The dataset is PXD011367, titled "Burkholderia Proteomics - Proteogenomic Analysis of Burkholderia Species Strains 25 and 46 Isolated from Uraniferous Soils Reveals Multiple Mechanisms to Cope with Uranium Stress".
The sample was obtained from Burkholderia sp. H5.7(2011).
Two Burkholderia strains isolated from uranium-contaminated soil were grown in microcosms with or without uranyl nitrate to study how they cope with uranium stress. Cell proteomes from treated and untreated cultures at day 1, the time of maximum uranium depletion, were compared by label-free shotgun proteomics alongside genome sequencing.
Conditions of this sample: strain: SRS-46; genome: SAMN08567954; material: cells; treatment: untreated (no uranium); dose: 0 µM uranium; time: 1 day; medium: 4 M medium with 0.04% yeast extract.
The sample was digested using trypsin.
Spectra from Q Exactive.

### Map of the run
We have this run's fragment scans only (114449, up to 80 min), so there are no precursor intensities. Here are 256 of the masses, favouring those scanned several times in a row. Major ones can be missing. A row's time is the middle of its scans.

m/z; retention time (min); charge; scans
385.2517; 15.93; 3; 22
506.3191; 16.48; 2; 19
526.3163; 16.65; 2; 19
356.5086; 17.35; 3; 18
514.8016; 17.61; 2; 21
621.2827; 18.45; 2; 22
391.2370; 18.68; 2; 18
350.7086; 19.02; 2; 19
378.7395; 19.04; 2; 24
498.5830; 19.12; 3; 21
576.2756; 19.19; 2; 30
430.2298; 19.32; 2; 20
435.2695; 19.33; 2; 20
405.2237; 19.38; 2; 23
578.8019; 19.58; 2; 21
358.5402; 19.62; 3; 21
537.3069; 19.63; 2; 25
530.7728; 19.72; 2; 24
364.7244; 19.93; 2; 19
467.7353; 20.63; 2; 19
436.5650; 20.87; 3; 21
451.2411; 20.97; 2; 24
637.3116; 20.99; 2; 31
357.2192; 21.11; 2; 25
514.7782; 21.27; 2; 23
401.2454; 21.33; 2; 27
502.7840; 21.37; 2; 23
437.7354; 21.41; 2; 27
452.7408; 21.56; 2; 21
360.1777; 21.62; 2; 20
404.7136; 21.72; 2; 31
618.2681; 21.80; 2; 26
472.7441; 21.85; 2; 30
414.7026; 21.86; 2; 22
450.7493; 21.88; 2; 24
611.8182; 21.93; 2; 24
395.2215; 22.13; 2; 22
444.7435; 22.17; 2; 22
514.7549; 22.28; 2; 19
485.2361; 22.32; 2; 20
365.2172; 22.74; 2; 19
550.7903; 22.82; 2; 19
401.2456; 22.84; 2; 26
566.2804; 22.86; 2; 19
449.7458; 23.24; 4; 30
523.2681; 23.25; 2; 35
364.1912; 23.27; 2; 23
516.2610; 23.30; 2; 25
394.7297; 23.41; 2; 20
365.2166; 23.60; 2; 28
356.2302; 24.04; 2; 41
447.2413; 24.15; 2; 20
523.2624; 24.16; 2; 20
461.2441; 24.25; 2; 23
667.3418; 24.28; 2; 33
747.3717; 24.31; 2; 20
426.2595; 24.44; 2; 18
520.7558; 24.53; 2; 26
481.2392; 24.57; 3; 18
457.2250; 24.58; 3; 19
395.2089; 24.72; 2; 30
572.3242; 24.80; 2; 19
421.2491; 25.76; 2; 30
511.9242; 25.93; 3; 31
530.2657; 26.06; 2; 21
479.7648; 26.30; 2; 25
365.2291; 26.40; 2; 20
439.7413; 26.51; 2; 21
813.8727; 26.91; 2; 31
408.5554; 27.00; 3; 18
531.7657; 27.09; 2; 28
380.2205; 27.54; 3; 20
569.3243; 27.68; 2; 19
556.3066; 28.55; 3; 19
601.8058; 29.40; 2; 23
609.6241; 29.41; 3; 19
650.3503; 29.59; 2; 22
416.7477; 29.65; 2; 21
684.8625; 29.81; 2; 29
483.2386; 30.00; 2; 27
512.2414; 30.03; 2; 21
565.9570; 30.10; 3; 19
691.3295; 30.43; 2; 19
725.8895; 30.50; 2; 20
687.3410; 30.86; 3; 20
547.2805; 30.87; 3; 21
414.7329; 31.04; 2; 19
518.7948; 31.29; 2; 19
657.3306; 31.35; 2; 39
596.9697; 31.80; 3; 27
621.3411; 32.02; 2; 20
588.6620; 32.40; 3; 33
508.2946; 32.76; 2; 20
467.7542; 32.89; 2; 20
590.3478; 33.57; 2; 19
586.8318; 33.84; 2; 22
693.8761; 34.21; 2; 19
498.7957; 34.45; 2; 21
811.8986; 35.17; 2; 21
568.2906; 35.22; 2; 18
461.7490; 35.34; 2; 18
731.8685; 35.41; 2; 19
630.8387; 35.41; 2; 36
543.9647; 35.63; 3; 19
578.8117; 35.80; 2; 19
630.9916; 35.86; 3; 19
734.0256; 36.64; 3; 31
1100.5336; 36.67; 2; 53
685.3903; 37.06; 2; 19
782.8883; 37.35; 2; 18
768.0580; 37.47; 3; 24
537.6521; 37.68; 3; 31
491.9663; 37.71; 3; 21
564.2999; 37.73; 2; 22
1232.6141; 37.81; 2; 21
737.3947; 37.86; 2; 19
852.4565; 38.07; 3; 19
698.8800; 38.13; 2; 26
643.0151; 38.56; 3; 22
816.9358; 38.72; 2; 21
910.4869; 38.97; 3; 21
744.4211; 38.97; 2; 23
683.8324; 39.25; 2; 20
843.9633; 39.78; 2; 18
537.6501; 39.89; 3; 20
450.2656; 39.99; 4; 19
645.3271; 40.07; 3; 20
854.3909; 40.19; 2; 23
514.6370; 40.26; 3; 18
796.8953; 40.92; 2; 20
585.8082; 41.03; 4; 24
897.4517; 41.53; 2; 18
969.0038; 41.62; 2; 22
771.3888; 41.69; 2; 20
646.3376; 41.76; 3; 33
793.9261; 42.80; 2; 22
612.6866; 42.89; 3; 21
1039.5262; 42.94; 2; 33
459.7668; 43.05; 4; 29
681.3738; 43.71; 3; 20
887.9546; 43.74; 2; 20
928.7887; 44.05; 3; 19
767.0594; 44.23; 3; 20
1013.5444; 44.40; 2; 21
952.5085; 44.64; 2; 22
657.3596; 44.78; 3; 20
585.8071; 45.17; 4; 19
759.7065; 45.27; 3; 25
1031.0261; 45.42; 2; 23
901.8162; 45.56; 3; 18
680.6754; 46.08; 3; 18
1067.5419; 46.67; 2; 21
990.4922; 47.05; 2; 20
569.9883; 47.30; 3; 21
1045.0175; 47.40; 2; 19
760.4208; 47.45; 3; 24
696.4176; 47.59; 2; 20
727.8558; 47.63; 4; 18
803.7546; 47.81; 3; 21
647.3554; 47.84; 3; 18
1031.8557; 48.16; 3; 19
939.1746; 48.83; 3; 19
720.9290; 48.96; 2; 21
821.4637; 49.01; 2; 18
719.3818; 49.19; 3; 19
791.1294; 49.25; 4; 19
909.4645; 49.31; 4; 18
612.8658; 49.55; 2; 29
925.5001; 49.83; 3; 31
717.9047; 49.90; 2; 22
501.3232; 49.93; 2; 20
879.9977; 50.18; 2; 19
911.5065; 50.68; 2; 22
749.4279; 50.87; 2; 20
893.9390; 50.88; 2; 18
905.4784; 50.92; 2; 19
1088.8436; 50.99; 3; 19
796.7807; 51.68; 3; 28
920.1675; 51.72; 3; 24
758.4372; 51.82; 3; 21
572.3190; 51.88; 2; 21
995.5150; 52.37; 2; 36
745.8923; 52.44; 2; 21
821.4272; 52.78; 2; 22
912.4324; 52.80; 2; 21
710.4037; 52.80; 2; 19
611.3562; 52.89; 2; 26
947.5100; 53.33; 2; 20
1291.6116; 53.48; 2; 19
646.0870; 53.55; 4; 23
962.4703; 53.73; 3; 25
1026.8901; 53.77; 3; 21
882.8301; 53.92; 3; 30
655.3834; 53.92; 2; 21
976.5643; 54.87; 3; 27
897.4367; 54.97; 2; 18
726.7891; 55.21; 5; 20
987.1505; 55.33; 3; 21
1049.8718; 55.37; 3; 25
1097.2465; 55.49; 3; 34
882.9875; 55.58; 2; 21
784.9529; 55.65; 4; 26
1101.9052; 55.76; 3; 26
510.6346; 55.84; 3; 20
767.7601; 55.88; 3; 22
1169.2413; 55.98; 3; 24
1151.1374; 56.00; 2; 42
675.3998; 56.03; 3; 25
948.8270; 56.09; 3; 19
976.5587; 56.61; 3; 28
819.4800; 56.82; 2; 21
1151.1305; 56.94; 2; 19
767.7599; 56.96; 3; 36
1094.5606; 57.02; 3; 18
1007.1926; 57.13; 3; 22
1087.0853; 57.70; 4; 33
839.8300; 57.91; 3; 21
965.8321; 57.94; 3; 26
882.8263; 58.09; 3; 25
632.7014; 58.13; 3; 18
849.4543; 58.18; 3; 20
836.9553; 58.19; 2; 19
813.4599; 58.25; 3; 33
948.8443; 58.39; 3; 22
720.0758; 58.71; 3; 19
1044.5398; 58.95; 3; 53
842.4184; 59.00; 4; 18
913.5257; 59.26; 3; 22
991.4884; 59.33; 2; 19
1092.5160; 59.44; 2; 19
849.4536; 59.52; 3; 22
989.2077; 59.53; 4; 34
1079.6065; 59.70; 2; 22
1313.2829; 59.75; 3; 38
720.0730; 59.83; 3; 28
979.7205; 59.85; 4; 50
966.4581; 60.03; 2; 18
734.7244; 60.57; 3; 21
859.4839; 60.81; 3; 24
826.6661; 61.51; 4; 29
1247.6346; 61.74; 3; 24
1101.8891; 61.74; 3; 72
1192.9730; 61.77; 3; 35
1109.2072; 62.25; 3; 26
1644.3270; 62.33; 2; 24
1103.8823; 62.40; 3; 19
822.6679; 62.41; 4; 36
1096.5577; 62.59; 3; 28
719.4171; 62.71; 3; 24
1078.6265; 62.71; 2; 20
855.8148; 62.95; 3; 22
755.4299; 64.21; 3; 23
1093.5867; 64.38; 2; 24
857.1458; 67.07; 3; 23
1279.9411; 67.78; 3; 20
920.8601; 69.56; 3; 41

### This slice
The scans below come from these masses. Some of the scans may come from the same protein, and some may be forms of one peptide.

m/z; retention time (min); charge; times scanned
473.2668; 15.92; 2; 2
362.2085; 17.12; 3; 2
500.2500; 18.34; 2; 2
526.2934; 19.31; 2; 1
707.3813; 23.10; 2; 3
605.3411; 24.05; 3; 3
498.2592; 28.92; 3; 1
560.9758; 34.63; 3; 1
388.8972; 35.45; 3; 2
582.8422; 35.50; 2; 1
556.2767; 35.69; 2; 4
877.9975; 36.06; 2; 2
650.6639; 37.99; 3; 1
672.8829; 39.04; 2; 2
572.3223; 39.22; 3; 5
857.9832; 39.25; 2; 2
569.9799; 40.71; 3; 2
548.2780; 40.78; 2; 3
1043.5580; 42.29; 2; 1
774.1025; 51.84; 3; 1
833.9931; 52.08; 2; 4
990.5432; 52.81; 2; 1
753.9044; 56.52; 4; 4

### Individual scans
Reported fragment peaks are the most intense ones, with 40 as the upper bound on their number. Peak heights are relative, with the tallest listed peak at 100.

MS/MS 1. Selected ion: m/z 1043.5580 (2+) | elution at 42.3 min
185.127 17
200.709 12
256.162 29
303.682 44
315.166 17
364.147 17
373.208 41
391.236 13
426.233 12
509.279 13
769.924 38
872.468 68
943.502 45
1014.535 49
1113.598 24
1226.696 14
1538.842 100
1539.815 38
Hits:
1. ALAYEPTGGIVAAPTTSLPEK	90%
Annotated peaks: y3 373.208, y8 872.468, y9 943.502, y10 1014.535, y11 1113.598, y12 1226.696, y16 1538.842, y16++ 769.924, b2 185.127, b3 256.162, int AYE 364.147, int PTGGI 426.233

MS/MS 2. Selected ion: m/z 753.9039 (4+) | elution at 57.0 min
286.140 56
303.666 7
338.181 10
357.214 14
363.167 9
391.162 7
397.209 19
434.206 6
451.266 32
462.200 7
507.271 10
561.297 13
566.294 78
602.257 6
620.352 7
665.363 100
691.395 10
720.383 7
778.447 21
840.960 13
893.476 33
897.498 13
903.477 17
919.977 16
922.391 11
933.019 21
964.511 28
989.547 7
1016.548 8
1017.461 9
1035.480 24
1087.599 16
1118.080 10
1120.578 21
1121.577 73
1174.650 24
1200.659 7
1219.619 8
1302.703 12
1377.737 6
Hits: none found

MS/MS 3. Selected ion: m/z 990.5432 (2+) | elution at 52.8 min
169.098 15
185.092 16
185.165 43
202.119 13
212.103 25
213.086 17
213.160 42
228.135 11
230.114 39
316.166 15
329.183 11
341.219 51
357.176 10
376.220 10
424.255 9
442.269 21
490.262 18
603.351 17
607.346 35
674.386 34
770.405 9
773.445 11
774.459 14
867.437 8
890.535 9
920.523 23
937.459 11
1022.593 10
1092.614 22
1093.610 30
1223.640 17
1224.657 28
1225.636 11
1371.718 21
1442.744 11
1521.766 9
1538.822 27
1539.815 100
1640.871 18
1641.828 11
Hits:
1. IVQTPAFMTAFVALNTQK	99%
Annotated peaks: y3 376.220, y4 490.262, y5 603.351, y6 674.386, y7 773.445, y8 920.523, y10 1092.614, y11 1223.640, y14 1538.822, b2 213.160, b3 341.219, b4 442.269, y14-NH3 1521.766, b4-H2O 424.255, a2 185.165, int PA 169.098, int QT-CO 202.119, int QT-H2O 212.103, int VQ 228.135, int QT 230.114, int PAF 316.166, int VQT 329.183

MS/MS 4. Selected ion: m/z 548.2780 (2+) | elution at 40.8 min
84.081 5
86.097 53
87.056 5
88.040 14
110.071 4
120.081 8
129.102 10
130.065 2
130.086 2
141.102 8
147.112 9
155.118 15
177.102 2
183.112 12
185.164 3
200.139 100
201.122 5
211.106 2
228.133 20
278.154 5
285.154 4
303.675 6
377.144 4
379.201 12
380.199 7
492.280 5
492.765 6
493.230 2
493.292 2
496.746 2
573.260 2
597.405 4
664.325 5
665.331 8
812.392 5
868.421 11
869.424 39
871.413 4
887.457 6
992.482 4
Hits:
1. NIGFGDITMK	99%
Annotated peaks: y1 147.112, y2 278.154, y3 379.201, y4 492.280, y6 664.325, y8 868.421, b2 228.133, b3 285.154, y1-H2O 129.102, y1-NH3 130.086, b2-NH3 211.106, a1 87.056, a2 200.139, int GFGD 377.144, imm(K-NH3) 84.081, imm(L/I) 86.097, imm(D) 88.040, imm(F) 120.081

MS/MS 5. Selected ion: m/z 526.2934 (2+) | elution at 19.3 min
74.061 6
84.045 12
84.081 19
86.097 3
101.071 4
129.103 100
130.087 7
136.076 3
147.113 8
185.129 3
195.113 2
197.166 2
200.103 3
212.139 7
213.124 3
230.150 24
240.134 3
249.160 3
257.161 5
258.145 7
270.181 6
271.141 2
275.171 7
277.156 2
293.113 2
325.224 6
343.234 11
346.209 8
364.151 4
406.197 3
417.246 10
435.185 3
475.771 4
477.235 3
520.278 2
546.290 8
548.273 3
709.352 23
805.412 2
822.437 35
Hits:
1. TKLYEAAQK	99%
Annotated peaks: y1 147.113, y2 275.171, y3 346.209, y4 417.246, y5 546.290, y6 709.352, y7 822.437, y8++ 475.771, b2 230.150, b3 343.234, y1-H2O 129.103, y1-NH3 130.087, y2-H2O 257.161, y2-NH3 258.145, y7-NH3 805.412, b2-H2O 212.139, b2-NH3 213.124, b3-H2O 325.224, a1 74.061, int AQ 200.103, int LY-CO 249.160, int AAQ 271.141, int LY 277.156, int YE 293.113, int YEA 364.151, int LYE 406.197, int YEAA 435.185, int LYEA 477.235, imm(E-H2O) 84.045, imm(K-NH3) 84.081, imm(L/I) 86.097, imm(Q) 101.071, imm(Y) 136.076

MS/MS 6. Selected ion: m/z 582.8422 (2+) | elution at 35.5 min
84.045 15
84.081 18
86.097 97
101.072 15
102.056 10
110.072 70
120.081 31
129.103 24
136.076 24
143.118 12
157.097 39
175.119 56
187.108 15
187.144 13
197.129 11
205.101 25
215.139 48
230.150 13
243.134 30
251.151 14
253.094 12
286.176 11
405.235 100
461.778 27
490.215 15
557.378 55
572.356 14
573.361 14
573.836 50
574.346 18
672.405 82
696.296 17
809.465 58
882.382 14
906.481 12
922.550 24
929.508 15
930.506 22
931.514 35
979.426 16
Hits:
1. ELLHDGLVLR	99%
Annotated peaks: y1 175.119, y5 557.378, y6 672.405, y7 809.465, y7++ 405.235, y8 922.550, y8++ 461.778, b2 243.134, a1 102.056, a2 215.139, prec-H2O++ 573.836, int LH 251.151, int HD 253.094, imm(E-H2O) 84.045, imm(L/I) 86.097, imm(H) 110.072

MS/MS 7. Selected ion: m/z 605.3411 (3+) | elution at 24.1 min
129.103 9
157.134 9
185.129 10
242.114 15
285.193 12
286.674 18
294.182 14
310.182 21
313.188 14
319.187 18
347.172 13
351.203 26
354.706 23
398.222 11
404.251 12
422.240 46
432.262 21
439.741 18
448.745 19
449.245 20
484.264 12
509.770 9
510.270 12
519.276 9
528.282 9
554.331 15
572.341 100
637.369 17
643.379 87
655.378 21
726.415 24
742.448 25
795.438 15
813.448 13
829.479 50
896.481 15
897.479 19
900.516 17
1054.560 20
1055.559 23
Hits: unassigned

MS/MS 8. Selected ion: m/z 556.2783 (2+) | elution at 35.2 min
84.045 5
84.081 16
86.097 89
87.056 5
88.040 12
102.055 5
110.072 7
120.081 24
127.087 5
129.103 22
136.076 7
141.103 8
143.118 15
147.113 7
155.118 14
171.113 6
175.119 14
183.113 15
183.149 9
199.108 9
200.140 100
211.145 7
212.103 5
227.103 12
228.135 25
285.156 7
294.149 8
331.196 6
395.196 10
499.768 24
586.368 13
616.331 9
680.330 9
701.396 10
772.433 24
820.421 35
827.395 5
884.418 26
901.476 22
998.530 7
Against scan 4, this peptide measures about 16.00 Da heavier. Shared peaks include scan 4's b2, b3 and y1. Shifted by that mass: scan 4's y2 to 294.149, y3 to 395.196, y6 to 680.330, y8 to 884.418.
Hits:
1. NIGFGDITM[+15.9949]K	99%
Annotated peaks: y1 147.113, y2 294.149, y3 395.196, y6 680.330, y7 827.395, y8 884.418, b2 228.135, b3 285.156, y1-H2O 129.103, y3-CH4SO 331.196, y6-CH4SO 616.331, y8-CH4SO 820.421, a1 87.056, a2 200.140, int IG-CO 143.118, int IG 171.113, imm(K-NH3) 84.081, imm(L/I) 86.097, imm(D) 88.040, imm(F) 120.081

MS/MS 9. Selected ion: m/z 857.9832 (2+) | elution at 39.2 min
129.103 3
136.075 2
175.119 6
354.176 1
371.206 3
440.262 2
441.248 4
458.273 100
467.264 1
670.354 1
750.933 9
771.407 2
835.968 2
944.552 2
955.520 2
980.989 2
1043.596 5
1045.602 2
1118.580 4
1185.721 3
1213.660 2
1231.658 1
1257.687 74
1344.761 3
Hits:
1. VDRLIYAITPDPSVR	99%
Annotated peaks: y1 175.119, y4 458.273, y6 670.354, y7 771.407, y9 955.520, y10 1118.580, y11 1231.658, y12 1344.761, y13++ 750.933, b3 371.206, b8 944.552, b9 1045.602, b11 1257.687, y4-H2O 440.262, y4-NH3 441.248, y11-H2O 1213.660, b3-NH3 354.176, b4-NH3 467.264, imm(Y) 136.075

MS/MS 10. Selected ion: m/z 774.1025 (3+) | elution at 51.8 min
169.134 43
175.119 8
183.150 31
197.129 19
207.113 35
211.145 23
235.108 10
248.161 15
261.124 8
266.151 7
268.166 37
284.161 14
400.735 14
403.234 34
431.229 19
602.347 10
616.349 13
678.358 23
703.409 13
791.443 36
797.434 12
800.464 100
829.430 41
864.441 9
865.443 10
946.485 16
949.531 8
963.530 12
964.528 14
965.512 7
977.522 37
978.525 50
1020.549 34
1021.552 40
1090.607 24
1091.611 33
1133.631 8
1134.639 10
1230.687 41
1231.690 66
Hits:
1. IIHDQALWIPLGYPTAAALTR	50%
2. LIHDQALWIPLGYPTAAALTR	50%
The I/L forms fit the peaks equally well.
Annotated peaks under the best match: y1 175.119, y7 703.409, y8 800.464, y8++ 400.735, y9 963.530, y10 1020.549, y11 1133.631, y12 1230.687, b6 678.358, b7 791.443, b8 977.522, b9 1090.607, a8 949.531, int PLG 268.166, int PLGY 431.229, y9 iso1 964.528, y10 iso1 1021.552, y11 iso1 1134.639

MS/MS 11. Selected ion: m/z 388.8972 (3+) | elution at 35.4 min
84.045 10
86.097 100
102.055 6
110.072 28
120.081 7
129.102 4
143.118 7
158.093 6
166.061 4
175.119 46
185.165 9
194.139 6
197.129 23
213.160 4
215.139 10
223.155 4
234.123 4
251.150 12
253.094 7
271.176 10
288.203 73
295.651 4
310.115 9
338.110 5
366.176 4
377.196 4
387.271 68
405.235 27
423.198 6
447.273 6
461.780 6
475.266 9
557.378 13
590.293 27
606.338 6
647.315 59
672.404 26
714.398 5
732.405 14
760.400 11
The same neutral mass as scan 6, in a different charge state and at about the same time. Shared peaks include that scan's y1, y5, y6, y7++ and y8++.
Hits:
1. ELLHDGLVLR	99%
Annotated peaks: y1 175.119, y2 288.203, y3 387.271, y3++ 194.139, y5 557.378, y6 672.404, y7++ 405.235, y8++ 461.780, y1-NH3 158.093, y2-NH3 271.176, b4-H2O 475.266, b5-H2O 590.293, b5-H2O++ 295.651, b6-H2O 647.315, b7-H2O 760.400, a1 102.055, a2 215.139, int LV-CO 185.165, int LV 213.160, int LH-CO 223.155, int LH 251.150, int HD 253.094, int HDG 310.115, int LHD 366.176, int LHDG 423.198, imm(E-H2O) 84.045, imm(L/I) 86.097, imm(H) 110.072

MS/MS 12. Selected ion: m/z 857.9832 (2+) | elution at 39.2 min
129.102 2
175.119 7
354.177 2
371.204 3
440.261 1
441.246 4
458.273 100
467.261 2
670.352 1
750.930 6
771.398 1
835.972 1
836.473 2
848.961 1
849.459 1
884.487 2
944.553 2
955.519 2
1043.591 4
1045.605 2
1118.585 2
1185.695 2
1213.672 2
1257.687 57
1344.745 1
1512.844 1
Same precursor as scan 9 and at about the same time. Shared peaks include scan 9's y1, y4, y6, y7, y9, y10, y12 and y13++.
Hits:
1. VDRLIYAITPDPSVR	99%
Annotated peaks: y1 175.119, y4 458.273, y6 670.352, y7 771.398, y8 884.487, y9 955.519, y10 1118.585, y12 1344.745, y13++ 750.930, b3 371.204, b8 944.553, b9 1045.605, b11 1257.687, y4-H2O 440.261, y4-NH3 441.246, y11-H2O 1213.672, b3-NH3 354.177, b4-NH3 467.261, prec-NH3++ 849.459

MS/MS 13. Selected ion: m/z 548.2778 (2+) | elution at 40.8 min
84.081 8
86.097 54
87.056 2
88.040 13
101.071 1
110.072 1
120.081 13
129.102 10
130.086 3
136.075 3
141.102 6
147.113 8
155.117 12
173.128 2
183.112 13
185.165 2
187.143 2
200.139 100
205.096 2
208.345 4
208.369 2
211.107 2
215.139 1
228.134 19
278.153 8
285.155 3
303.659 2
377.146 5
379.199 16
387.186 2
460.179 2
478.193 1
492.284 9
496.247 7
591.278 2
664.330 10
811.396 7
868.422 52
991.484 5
Same precursor as scan 4 and at about the same time. Recurring here: scan 4's b2, b3, y1, y2, y3, y4, y6 and y8.
Hits:
1. NIGFGDITMK	99%
Annotated peaks: y1 147.113, y2 278.153, y3 379.199, y4 492.284, y6 664.330, y7 811.396, y8 868.422, b2 228.134, b3 285.155, y1-H2O 129.102, y1-NH3 130.086, b2-NH3 211.107, a1 87.056, a2 200.139, int IT-CO 187.143, int GF 205.096, int IT 215.139, int GFGD 377.146, int GDIT 387.186, imm(K-NH3) 84.081, imm(L/I) 86.097, imm(D) 88.040, imm(F) 120.081

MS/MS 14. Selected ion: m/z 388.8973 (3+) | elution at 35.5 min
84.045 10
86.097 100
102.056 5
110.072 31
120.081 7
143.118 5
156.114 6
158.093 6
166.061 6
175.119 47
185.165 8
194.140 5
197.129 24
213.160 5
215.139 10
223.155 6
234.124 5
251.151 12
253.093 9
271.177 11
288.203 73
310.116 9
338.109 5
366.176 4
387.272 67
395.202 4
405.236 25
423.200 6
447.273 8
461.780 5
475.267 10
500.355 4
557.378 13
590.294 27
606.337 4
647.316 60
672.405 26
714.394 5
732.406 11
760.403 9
The same neutral mass as scan 6, in a different charge state and at about the same time. Recurring here: scan 6's y1, y5, y6, y7++ and y8++.
Hits:
1. ELLHDGLVLR	99%
Annotated peaks: y1 175.119, y2 288.203, y3 387.272, y3++ 194.140, y4 500.355, y5 557.378, y6 672.405, y7++ 405.236, y8++ 461.780, y1-NH3 158.093, y2-NH3 271.177, b4-H2O 475.267, b5-H2O 590.294, b6-H2O 647.316, b7-H2O 760.403, a1 102.056, a2 215.139, int LV-CO 185.165, int LV 213.160, int LH-CO 223.155, int LH 251.151, int HD 253.093, int HDG 310.116, int LHD 366.176, int LHDG 423.200, imm(E-H2O) 84.045, imm(L/I) 86.097, imm(H) 110.072

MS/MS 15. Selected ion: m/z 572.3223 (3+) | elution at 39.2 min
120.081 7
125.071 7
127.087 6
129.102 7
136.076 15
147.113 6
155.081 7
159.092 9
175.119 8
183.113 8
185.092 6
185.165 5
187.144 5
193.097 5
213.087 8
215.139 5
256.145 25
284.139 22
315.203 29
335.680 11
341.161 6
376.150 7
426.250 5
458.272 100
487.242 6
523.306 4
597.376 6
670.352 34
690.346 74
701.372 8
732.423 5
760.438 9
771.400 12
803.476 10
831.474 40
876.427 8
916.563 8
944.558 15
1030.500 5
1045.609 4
The same neutral mass as scan 9, in a different charge state and at about the same time. Recurring here: scan 9's b8, b9, y1, y4, y6 and y7.
Hits:
1. VDRLIYAITPDPSVR	99%
Annotated peaks: y1 175.119, y4 458.272, y6 670.352, y6++ 335.680, y7 771.400, b5 597.376, b6 760.438, b7 831.474, b8 944.558, b9 1045.609, b9++ 523.306, a7 803.476, a8 916.563, int PS 185.092, int IT-CO 187.144, int PD 213.087, int IT 215.139, imm(Y) 136.076
Further peaks fit a co-eluting peptide: LGPWPYDPAK, charge 2, m/z 572.30; its peaks: y1 147.113, y3 315.203, y6 690.346, y7 876.427, y9 1030.500

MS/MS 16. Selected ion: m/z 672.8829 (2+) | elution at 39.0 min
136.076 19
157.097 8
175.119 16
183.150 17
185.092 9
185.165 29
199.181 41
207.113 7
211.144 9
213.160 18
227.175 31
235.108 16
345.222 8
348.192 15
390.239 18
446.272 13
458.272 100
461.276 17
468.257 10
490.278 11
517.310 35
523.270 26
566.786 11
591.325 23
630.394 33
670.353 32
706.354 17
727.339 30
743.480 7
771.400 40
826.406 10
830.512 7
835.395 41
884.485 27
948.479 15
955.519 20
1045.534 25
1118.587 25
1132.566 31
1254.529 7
Relative to scan 15, this peptide measures about 370.19 Da lighter. Recurring here: that scan's y1, y4, y6 and y7. Moved by the same mass: scan 15's b5 to 227.175 (b2 here), b6 to 390.239 (b3 here), b7 to 461.276 (b4 here).
Hits:
1. LIYAITPDPSVR	99%
Annotated peaks: y1 175.119, y4 458.272, y6 670.353, y7 771.400, y8 884.485, y9 955.519, y10 1118.587, b2 227.175, b3 390.239, b4 461.276, a2 199.181, int PS-CO 157.097, int PS 185.092, int YA-CO 207.113, int YA 235.108, int IYA 348.192, imm(Y) 136.076
Further peaks fit a co-eluting peptide: VISPIEDTPAFR, charge 2, m/z 672.86; its peaks: b2 213.160, y4 490.278, y5 591.325, y6 706.354, y7 835.395, y8 948.479, y9 1045.534, y10 1132.566

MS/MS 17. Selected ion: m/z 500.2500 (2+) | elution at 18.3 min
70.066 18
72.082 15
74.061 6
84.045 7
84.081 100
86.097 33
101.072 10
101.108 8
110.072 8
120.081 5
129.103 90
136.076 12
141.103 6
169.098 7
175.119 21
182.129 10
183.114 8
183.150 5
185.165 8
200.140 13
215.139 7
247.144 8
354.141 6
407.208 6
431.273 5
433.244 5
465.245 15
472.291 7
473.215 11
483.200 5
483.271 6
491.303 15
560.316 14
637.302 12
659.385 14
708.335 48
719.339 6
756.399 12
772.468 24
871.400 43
Hits:
1. KYATETMR	99%
Annotated peaks: y1 175.119, y3 407.208, y5 637.302, y6 708.335, y7 871.400, a1 101.108, imm(T) 74.061, imm(E-H2O) 84.045, imm(K-NH3) 84.081, imm(Y) 136.076

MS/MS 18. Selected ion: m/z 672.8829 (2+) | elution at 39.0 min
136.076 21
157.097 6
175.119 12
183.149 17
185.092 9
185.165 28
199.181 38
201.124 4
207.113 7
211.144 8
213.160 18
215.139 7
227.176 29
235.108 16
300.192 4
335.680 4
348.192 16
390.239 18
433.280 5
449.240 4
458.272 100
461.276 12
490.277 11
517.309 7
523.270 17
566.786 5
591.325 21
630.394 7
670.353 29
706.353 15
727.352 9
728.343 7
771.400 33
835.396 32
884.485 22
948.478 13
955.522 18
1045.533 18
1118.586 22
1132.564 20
The same precursor as scan 16 and at about the same time. The peaks in common include that scan's b4, y1, y4, y6, y7, y8, y9 and y10.
Hits:
1. LIYAITPDPSVR	99%
Annotated peaks: y1 175.119, y4 458.272, y6 670.353, y6++ 335.680, y7 771.400, y8 884.485, y9 955.522, y10 1118.586, b2 227.176, b3 390.239, b4 461.276, a2 199.181, a4 433.280, int PS-CO 157.097, int PS 185.092, int YA-CO 207.113, int IT 215.139, int YA 235.108, int IYA 348.192, int YAIT 449.240, imm(Y) 136.076
Further peaks fit a co-eluting peptide: VISPIEDTPAFR, charge 2, m/z 672.86; its peaks: b2 213.160, b3 300.192, y4 490.277, y5 591.325, y6 706.353, y7 835.396, y8 948.478, y9 1045.533, y10 1132.564

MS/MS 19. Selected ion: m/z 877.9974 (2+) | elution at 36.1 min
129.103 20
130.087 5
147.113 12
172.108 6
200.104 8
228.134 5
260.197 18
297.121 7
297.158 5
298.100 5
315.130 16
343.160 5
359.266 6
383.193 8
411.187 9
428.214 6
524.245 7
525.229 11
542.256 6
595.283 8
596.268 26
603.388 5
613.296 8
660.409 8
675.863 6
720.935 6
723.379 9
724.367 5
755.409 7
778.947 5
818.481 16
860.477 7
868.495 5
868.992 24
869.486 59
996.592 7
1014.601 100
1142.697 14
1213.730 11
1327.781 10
Hits:
1. QADLNAKPVGTGPFVLK	99%
Annotated peaks: y1 147.113, y2 260.197, y3 359.266, y5 603.388, y6 660.409, y8 818.481, y10 1014.601, y11 1142.697, y12 1213.730, y13 1327.781, y14++ 720.935, b2 200.104, b3 315.130, b4 428.214, b5 542.256, b6 613.296, y1-H2O 129.103, y1-NH3 130.087, y10-H2O 996.592, b3-H2O 297.121, b3-NH3 298.100, b4-NH3 411.187, b5-H2O 524.245, b5-NH3 525.229, b6-H2O 595.283, b6-NH3 596.268, b7-H2O 723.379, b7-NH3 724.367, a2 172.108, prec-H2O++ 868.992, prec-NH3++ 869.486, int LN 228.134, int DLN 343.160

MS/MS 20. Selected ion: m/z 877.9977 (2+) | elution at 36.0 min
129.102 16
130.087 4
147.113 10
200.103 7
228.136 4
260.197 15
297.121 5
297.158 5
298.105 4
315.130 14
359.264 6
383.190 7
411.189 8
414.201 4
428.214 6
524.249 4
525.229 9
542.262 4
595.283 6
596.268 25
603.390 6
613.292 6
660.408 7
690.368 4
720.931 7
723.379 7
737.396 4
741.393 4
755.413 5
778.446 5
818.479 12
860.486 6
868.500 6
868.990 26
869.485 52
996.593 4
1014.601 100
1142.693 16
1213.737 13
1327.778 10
The same precursor as scan 19 and at about the same time. Shared peaks include scan 19's y5, y6, y8, y10, y11, y12, y13 and y14++.
Hits:
1. QADLNAKPVGTGPFVLK	99%
Annotated peaks: y1 147.113, y2 260.197, y3 359.264, y5 603.390, y6 660.408, y8 818.479, y10 1014.601, y11 1142.693, y12 1213.737, y13 1327.778, y14++ 720.931, y15++ 778.446, b2 200.103, b3 315.130, b4 428.214, b5 542.262, b6 613.292, b7 741.393, y1-H2O 129.102, y1-NH3 130.087, y10-H2O 996.593, b3-H2O 297.121, b3-NH3 298.105, b4-NH3 411.189, b5-H2O 524.249, b5-NH3 525.229, b6-H2O 595.283, b6-NH3 596.268, b7-H2O 723.379, prec-H2O++ 868.990, prec-NH3++ 869.485, int LN 228.136, int ADLN 414.201

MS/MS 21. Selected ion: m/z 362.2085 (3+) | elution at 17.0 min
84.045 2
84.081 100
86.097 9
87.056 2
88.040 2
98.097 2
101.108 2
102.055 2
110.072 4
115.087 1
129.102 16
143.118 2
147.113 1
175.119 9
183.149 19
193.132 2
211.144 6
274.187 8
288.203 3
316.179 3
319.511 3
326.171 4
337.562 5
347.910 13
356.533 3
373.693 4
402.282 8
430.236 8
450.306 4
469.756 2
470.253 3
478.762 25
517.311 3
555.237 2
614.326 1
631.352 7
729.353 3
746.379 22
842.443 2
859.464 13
Hits:
1. KPLDNDKVR	99%
Annotated peaks: y1 175.119, y2 274.187, y3 402.282, y4 517.311, y5 631.352, y5++ 316.179, y6 746.379, y6++ 373.693, y7 859.464, y7++ 430.236, y8++ 478.762, y8+++ 319.511, y3-NH3++ 193.132, y5-NH3 614.326, y6-NH3 729.353, y7-NH3 842.443, y8-H2O++ 469.756, y8-NH3++ 470.253, a1 101.108, prec-NH3+++ 356.533, int PL-CO 183.149, int PL 211.144, int PLD 326.171, int PLDND 555.237, imm(K-NH3) 84.081, imm(L/I) 86.097, imm(N) 87.056, imm(D) 88.040

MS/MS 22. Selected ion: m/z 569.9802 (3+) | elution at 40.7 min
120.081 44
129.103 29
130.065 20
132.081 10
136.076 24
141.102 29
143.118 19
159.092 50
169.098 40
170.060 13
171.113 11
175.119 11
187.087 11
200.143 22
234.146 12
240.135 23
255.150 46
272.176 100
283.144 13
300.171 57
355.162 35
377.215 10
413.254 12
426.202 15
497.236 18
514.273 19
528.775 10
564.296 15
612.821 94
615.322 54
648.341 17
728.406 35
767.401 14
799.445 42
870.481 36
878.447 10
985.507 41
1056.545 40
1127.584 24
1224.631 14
Hits:
1. WLLAPAADAAITHTTR	95%
Annotated peaks: y1 175.119, y3 377.215, y4 514.273, y5 615.322, y6 728.406, y7 799.445, y8 870.481, y9 985.507, y10 1056.545, y10++ 528.775, y11 1127.584, y11++ 564.296, y12 1224.631, y12++ 612.821, y13++ 648.341, b2 300.171, b3 413.254, b15++ 767.401, a2 272.176, int AP-CO 141.102, int AP 169.098, int APA 240.135, int PAAD 355.162, int PAADA 426.202, int PAADAA 497.236, imm(W) 159.092

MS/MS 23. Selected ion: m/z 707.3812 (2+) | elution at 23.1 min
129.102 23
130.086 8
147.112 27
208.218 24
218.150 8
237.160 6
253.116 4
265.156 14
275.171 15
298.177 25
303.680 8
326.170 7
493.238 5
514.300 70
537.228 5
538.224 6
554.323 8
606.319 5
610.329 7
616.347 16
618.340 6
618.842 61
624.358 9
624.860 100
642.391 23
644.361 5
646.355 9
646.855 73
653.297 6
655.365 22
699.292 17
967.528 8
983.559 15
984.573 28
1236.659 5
Hits: not identified

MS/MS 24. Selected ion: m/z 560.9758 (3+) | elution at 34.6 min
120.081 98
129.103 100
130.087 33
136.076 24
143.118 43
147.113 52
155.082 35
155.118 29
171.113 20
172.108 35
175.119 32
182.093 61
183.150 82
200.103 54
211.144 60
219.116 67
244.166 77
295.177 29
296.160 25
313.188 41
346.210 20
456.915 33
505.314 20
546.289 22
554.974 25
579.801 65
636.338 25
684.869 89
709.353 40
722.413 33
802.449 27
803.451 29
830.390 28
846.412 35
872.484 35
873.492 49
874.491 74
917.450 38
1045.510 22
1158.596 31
Hits: not identified

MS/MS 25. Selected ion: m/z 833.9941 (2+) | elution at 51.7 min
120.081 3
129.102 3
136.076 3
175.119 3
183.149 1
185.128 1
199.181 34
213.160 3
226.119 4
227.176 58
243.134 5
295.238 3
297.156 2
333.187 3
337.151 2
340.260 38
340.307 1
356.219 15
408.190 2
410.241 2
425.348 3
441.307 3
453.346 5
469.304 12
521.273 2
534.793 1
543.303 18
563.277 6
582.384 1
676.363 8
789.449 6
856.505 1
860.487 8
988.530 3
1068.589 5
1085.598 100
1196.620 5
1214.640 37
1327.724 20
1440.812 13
Hits: no reliable match

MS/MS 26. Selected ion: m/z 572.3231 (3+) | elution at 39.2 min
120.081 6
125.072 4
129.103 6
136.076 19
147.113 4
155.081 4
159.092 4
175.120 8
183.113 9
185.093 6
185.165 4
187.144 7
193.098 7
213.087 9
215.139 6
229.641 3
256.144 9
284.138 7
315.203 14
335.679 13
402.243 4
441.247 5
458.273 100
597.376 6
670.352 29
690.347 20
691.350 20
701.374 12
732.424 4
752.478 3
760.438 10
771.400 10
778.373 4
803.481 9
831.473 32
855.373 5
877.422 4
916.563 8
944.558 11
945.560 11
Same precursor as scan 15 and at about the same time. Recurring here: that scan's b6, b7, b8, y1, y4, y6, y6++ and y7.
Hits:
1. VDRLIYAITPDPSVR	99%
Annotated peaks: y1 175.120, y4 458.273, y4++ 229.641, y6 670.352, y6++ 335.679, y7 771.400, b5 597.376, b6 760.438, b7 831.473, b8 944.558, y4-NH3 441.247, a7 803.481, a8 916.563, int PS 185.093, int IT-CO 187.144, int PD 213.087, int IT 215.139, imm(Y) 136.076, b8 iso1 945.560

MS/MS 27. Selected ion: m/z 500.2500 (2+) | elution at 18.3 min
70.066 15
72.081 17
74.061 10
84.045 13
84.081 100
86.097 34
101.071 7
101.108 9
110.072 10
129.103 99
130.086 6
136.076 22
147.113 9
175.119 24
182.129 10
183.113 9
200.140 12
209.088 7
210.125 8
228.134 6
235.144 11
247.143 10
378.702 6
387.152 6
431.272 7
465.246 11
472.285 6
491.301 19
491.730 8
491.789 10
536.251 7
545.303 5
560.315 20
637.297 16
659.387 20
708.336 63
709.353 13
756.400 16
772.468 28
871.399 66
The same precursor as scan 17 and at about the same time. The peaks in common include scan 17's y1, y5, y6 and y7.
Hits:
1. KYATETMR	99%
Annotated peaks: y1 175.119, y4 536.251, y5 637.297, y6 708.336, y7 871.399, a1 101.108, imm(T) 74.061, imm(E-H2O) 84.045, imm(K-NH3) 84.081, imm(Y) 136.076

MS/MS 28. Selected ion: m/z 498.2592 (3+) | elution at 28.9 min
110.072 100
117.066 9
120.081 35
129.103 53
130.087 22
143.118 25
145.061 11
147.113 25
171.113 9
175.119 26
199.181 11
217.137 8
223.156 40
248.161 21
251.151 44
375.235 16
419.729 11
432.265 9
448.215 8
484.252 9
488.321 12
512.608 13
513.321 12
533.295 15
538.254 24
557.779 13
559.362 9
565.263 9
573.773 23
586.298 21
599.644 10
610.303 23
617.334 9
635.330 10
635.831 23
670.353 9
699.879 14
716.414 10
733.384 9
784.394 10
Hits:
1. HLLMDVNHDAVTK	99%
Annotated peaks: y1 147.113, y2 248.161, y5 533.295, y6 670.353, y7 784.394, b2 251.151, b5 610.303, b9++ 538.254, b10++ 573.773, y1-H2O 129.103, y1-NH3 130.087, a2 223.156, int AV-CO 143.118, int AV 171.113, imm(H) 110.072

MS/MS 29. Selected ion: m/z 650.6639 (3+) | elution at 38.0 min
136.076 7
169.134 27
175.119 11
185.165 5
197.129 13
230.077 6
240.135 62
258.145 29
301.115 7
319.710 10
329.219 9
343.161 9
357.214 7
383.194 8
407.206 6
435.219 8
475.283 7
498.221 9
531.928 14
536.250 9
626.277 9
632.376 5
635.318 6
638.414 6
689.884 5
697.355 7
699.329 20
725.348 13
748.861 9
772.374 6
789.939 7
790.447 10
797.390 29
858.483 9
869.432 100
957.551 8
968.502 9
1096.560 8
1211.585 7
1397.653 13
Hits:
1. GSLVPVGEDQVPHVEMTR	99%
Annotated peaks: y1 175.119, y3 407.206, y4 536.250, y5 635.318, y6 772.374, y7 869.432, y7++ 435.219, y8 968.502, y9 1096.560, y10 1211.585, y12 1397.653, y12++ 699.329, y13++ 748.861, y14++ 797.390, b3 258.145, b4 357.214, b3-H2O 240.135, a4 329.219, int VP-CO 169.134, int VP 197.129, int DQV 343.161, int PVGE 383.194, int PVGED 498.221, int PVGEDQ 626.277

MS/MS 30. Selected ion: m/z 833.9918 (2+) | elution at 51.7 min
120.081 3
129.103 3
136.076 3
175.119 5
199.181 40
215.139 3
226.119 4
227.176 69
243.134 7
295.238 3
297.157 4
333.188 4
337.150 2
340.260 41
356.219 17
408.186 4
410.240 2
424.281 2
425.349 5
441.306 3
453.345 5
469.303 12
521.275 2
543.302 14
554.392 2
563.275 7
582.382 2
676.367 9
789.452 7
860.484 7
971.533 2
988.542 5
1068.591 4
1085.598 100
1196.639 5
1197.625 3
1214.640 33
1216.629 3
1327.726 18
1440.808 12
Hits: unknown

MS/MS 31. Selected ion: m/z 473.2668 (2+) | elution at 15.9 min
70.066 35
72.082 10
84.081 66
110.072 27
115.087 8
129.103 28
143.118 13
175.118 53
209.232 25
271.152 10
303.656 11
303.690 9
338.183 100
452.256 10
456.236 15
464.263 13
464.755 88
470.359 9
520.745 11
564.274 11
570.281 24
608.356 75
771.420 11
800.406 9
Hits:
1. KPRPEYR	85%
Annotated peaks: y1 175.118, y2 338.183, y4 564.274, b5 608.356, b6 771.420, y6-NH3 800.406, prec-H2O++ 464.263, prec-NH3++ 464.755, imm(P) 70.066, imm(K-NH3) 84.081

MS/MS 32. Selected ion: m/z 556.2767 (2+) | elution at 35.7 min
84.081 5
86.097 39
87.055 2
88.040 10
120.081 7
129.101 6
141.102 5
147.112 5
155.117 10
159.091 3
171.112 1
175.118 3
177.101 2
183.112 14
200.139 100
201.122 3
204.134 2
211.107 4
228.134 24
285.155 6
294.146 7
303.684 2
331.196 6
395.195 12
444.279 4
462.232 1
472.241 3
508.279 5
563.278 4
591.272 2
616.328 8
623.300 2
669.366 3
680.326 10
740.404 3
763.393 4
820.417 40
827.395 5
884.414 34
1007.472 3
Same precursor as scan 8 and at about the same time. Recurring here: that scan's b2, b3, y1, y2, y3, y6, y7 and y8.
Hits:
1. NIGFGDITM[+15.9949]K	99%
Annotated peaks: y1 147.112, y2 294.146, y3 395.195, y4 508.279, y5 623.300, y6 680.326, y7 827.395, y8 884.414, b2 228.134, b3 285.155, y1-H2O 129.101, y3-CH4SO 331.196, y4-CH4SO 444.279, y6-CH4SO 616.328, y7-CH4SO 763.393, y8-CH4SO 820.417, b2-NH3 211.107, a1 87.055, a2 200.139, int IG 171.112, imm(K-NH3) 84.081, imm(L/I) 86.097, imm(D) 88.040, imm(F) 120.081

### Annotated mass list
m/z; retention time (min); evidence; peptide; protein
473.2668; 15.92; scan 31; KPRPEYR; Succinate dehydrogenase cytochrome b556 subunit (A0A081VIG8)
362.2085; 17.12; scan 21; KPLDNDKVR; ABC transporter substrate-binding protein (A0A2S8J5L5)
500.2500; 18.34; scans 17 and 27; KYATETMR; trpS
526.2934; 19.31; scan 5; TKLYEAAQK; ABC transporter substrate-binding protein (A0A2S8J5L5)
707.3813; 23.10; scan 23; unlabelled; -
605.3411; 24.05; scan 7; unlabelled; -
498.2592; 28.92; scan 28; HLLMDVNHDAVTK; Succinate dehydrogenase cytochrome b556 subunit (A0A081VIG8)
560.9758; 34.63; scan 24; unlabelled; -
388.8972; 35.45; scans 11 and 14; ELLHDGLVLR; a variant or close relative of Trehalase (A0AA88Z4H7)
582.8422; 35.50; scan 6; ELLHDGLVLR; a variant or close relative of Trehalase (A0AA88Z4H7)
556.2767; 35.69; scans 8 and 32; NIGFGDITM[+15.9949]K; Succinate dehydrogenase cytochrome b556 subunit (A0A081VIG8)
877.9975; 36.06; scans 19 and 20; QADLNAKPVGTGPFVLK; ABC transporter substrate-binding protein (A0A2S8J5L5)
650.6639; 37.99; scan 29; GSLVPVGEDQVPHVEMTR; trpS
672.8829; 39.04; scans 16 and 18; LIYAITPDPSVR; ABC transporter substrate-binding protein (A0A2S8J5L5)
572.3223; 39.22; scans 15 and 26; VDRLIYAITPDPSVR; ABC transporter substrate-binding protein (A0A2S8J5L5)
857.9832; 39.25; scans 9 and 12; VDRLIYAITPDPSVR; ABC transporter substrate-binding protein (A0A2S8J5L5)
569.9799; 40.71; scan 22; WLLAPAADAAITHTTR; Trehalase (A0AA88Z4H7)
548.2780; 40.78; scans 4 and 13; NIGFGDITMK; Succinate dehydrogenase cytochrome b556 subunit (A0A081VIG8)
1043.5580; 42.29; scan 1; ALAYEPTGGIVAAPTTSLPEK; Trehalase (A0AA88Z4H7)
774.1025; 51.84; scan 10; IIHDQALWIPLGYPTAAALTR (I or L uncertain); ABC transporter substrate-binding protein (A0A2S8J5L5)
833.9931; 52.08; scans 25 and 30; unlabelled; -
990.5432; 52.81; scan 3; IVQTPAFMTAFVALNTQK; a variant or close relative of ABC transporter substrate-binding protein (A0A2S8J5L5)
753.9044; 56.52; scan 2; unlabelled; -

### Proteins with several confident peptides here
- Scans 1, 6, 11, 14 and 22: 3 peptides of Trehalase (DM43_5136, A0AA88Z4H7, Burkholderia cepacia) or of its close relatives.
- Scans 3, 5, 9, 10, 12, 15, 16, 18, 19, 20, 21 and 26: 7 peptides of ABC transporter substrate-binding protein (C5615_01430, A0A2S8J5L5, Burkholderia cepacia) or of its close relatives.
- Scans 4, 8, 13, 28, 31 and 32: 3 peptides of Succinate dehydrogenase cytochrome b556 subunit (WS90_27140, A0A081VIG8, Burkholderia cepacia). These scans cover residues 7-23 and 97-109 of its 138 residues.
- Scans 17, 27 and 29: 2 peptides of Tryptophan--tRNA ligase (trpS, A0AAQ0F9E7, Burkholderia cepacia). These scans cover residues 144-161 and 382-389 of its 400 residues.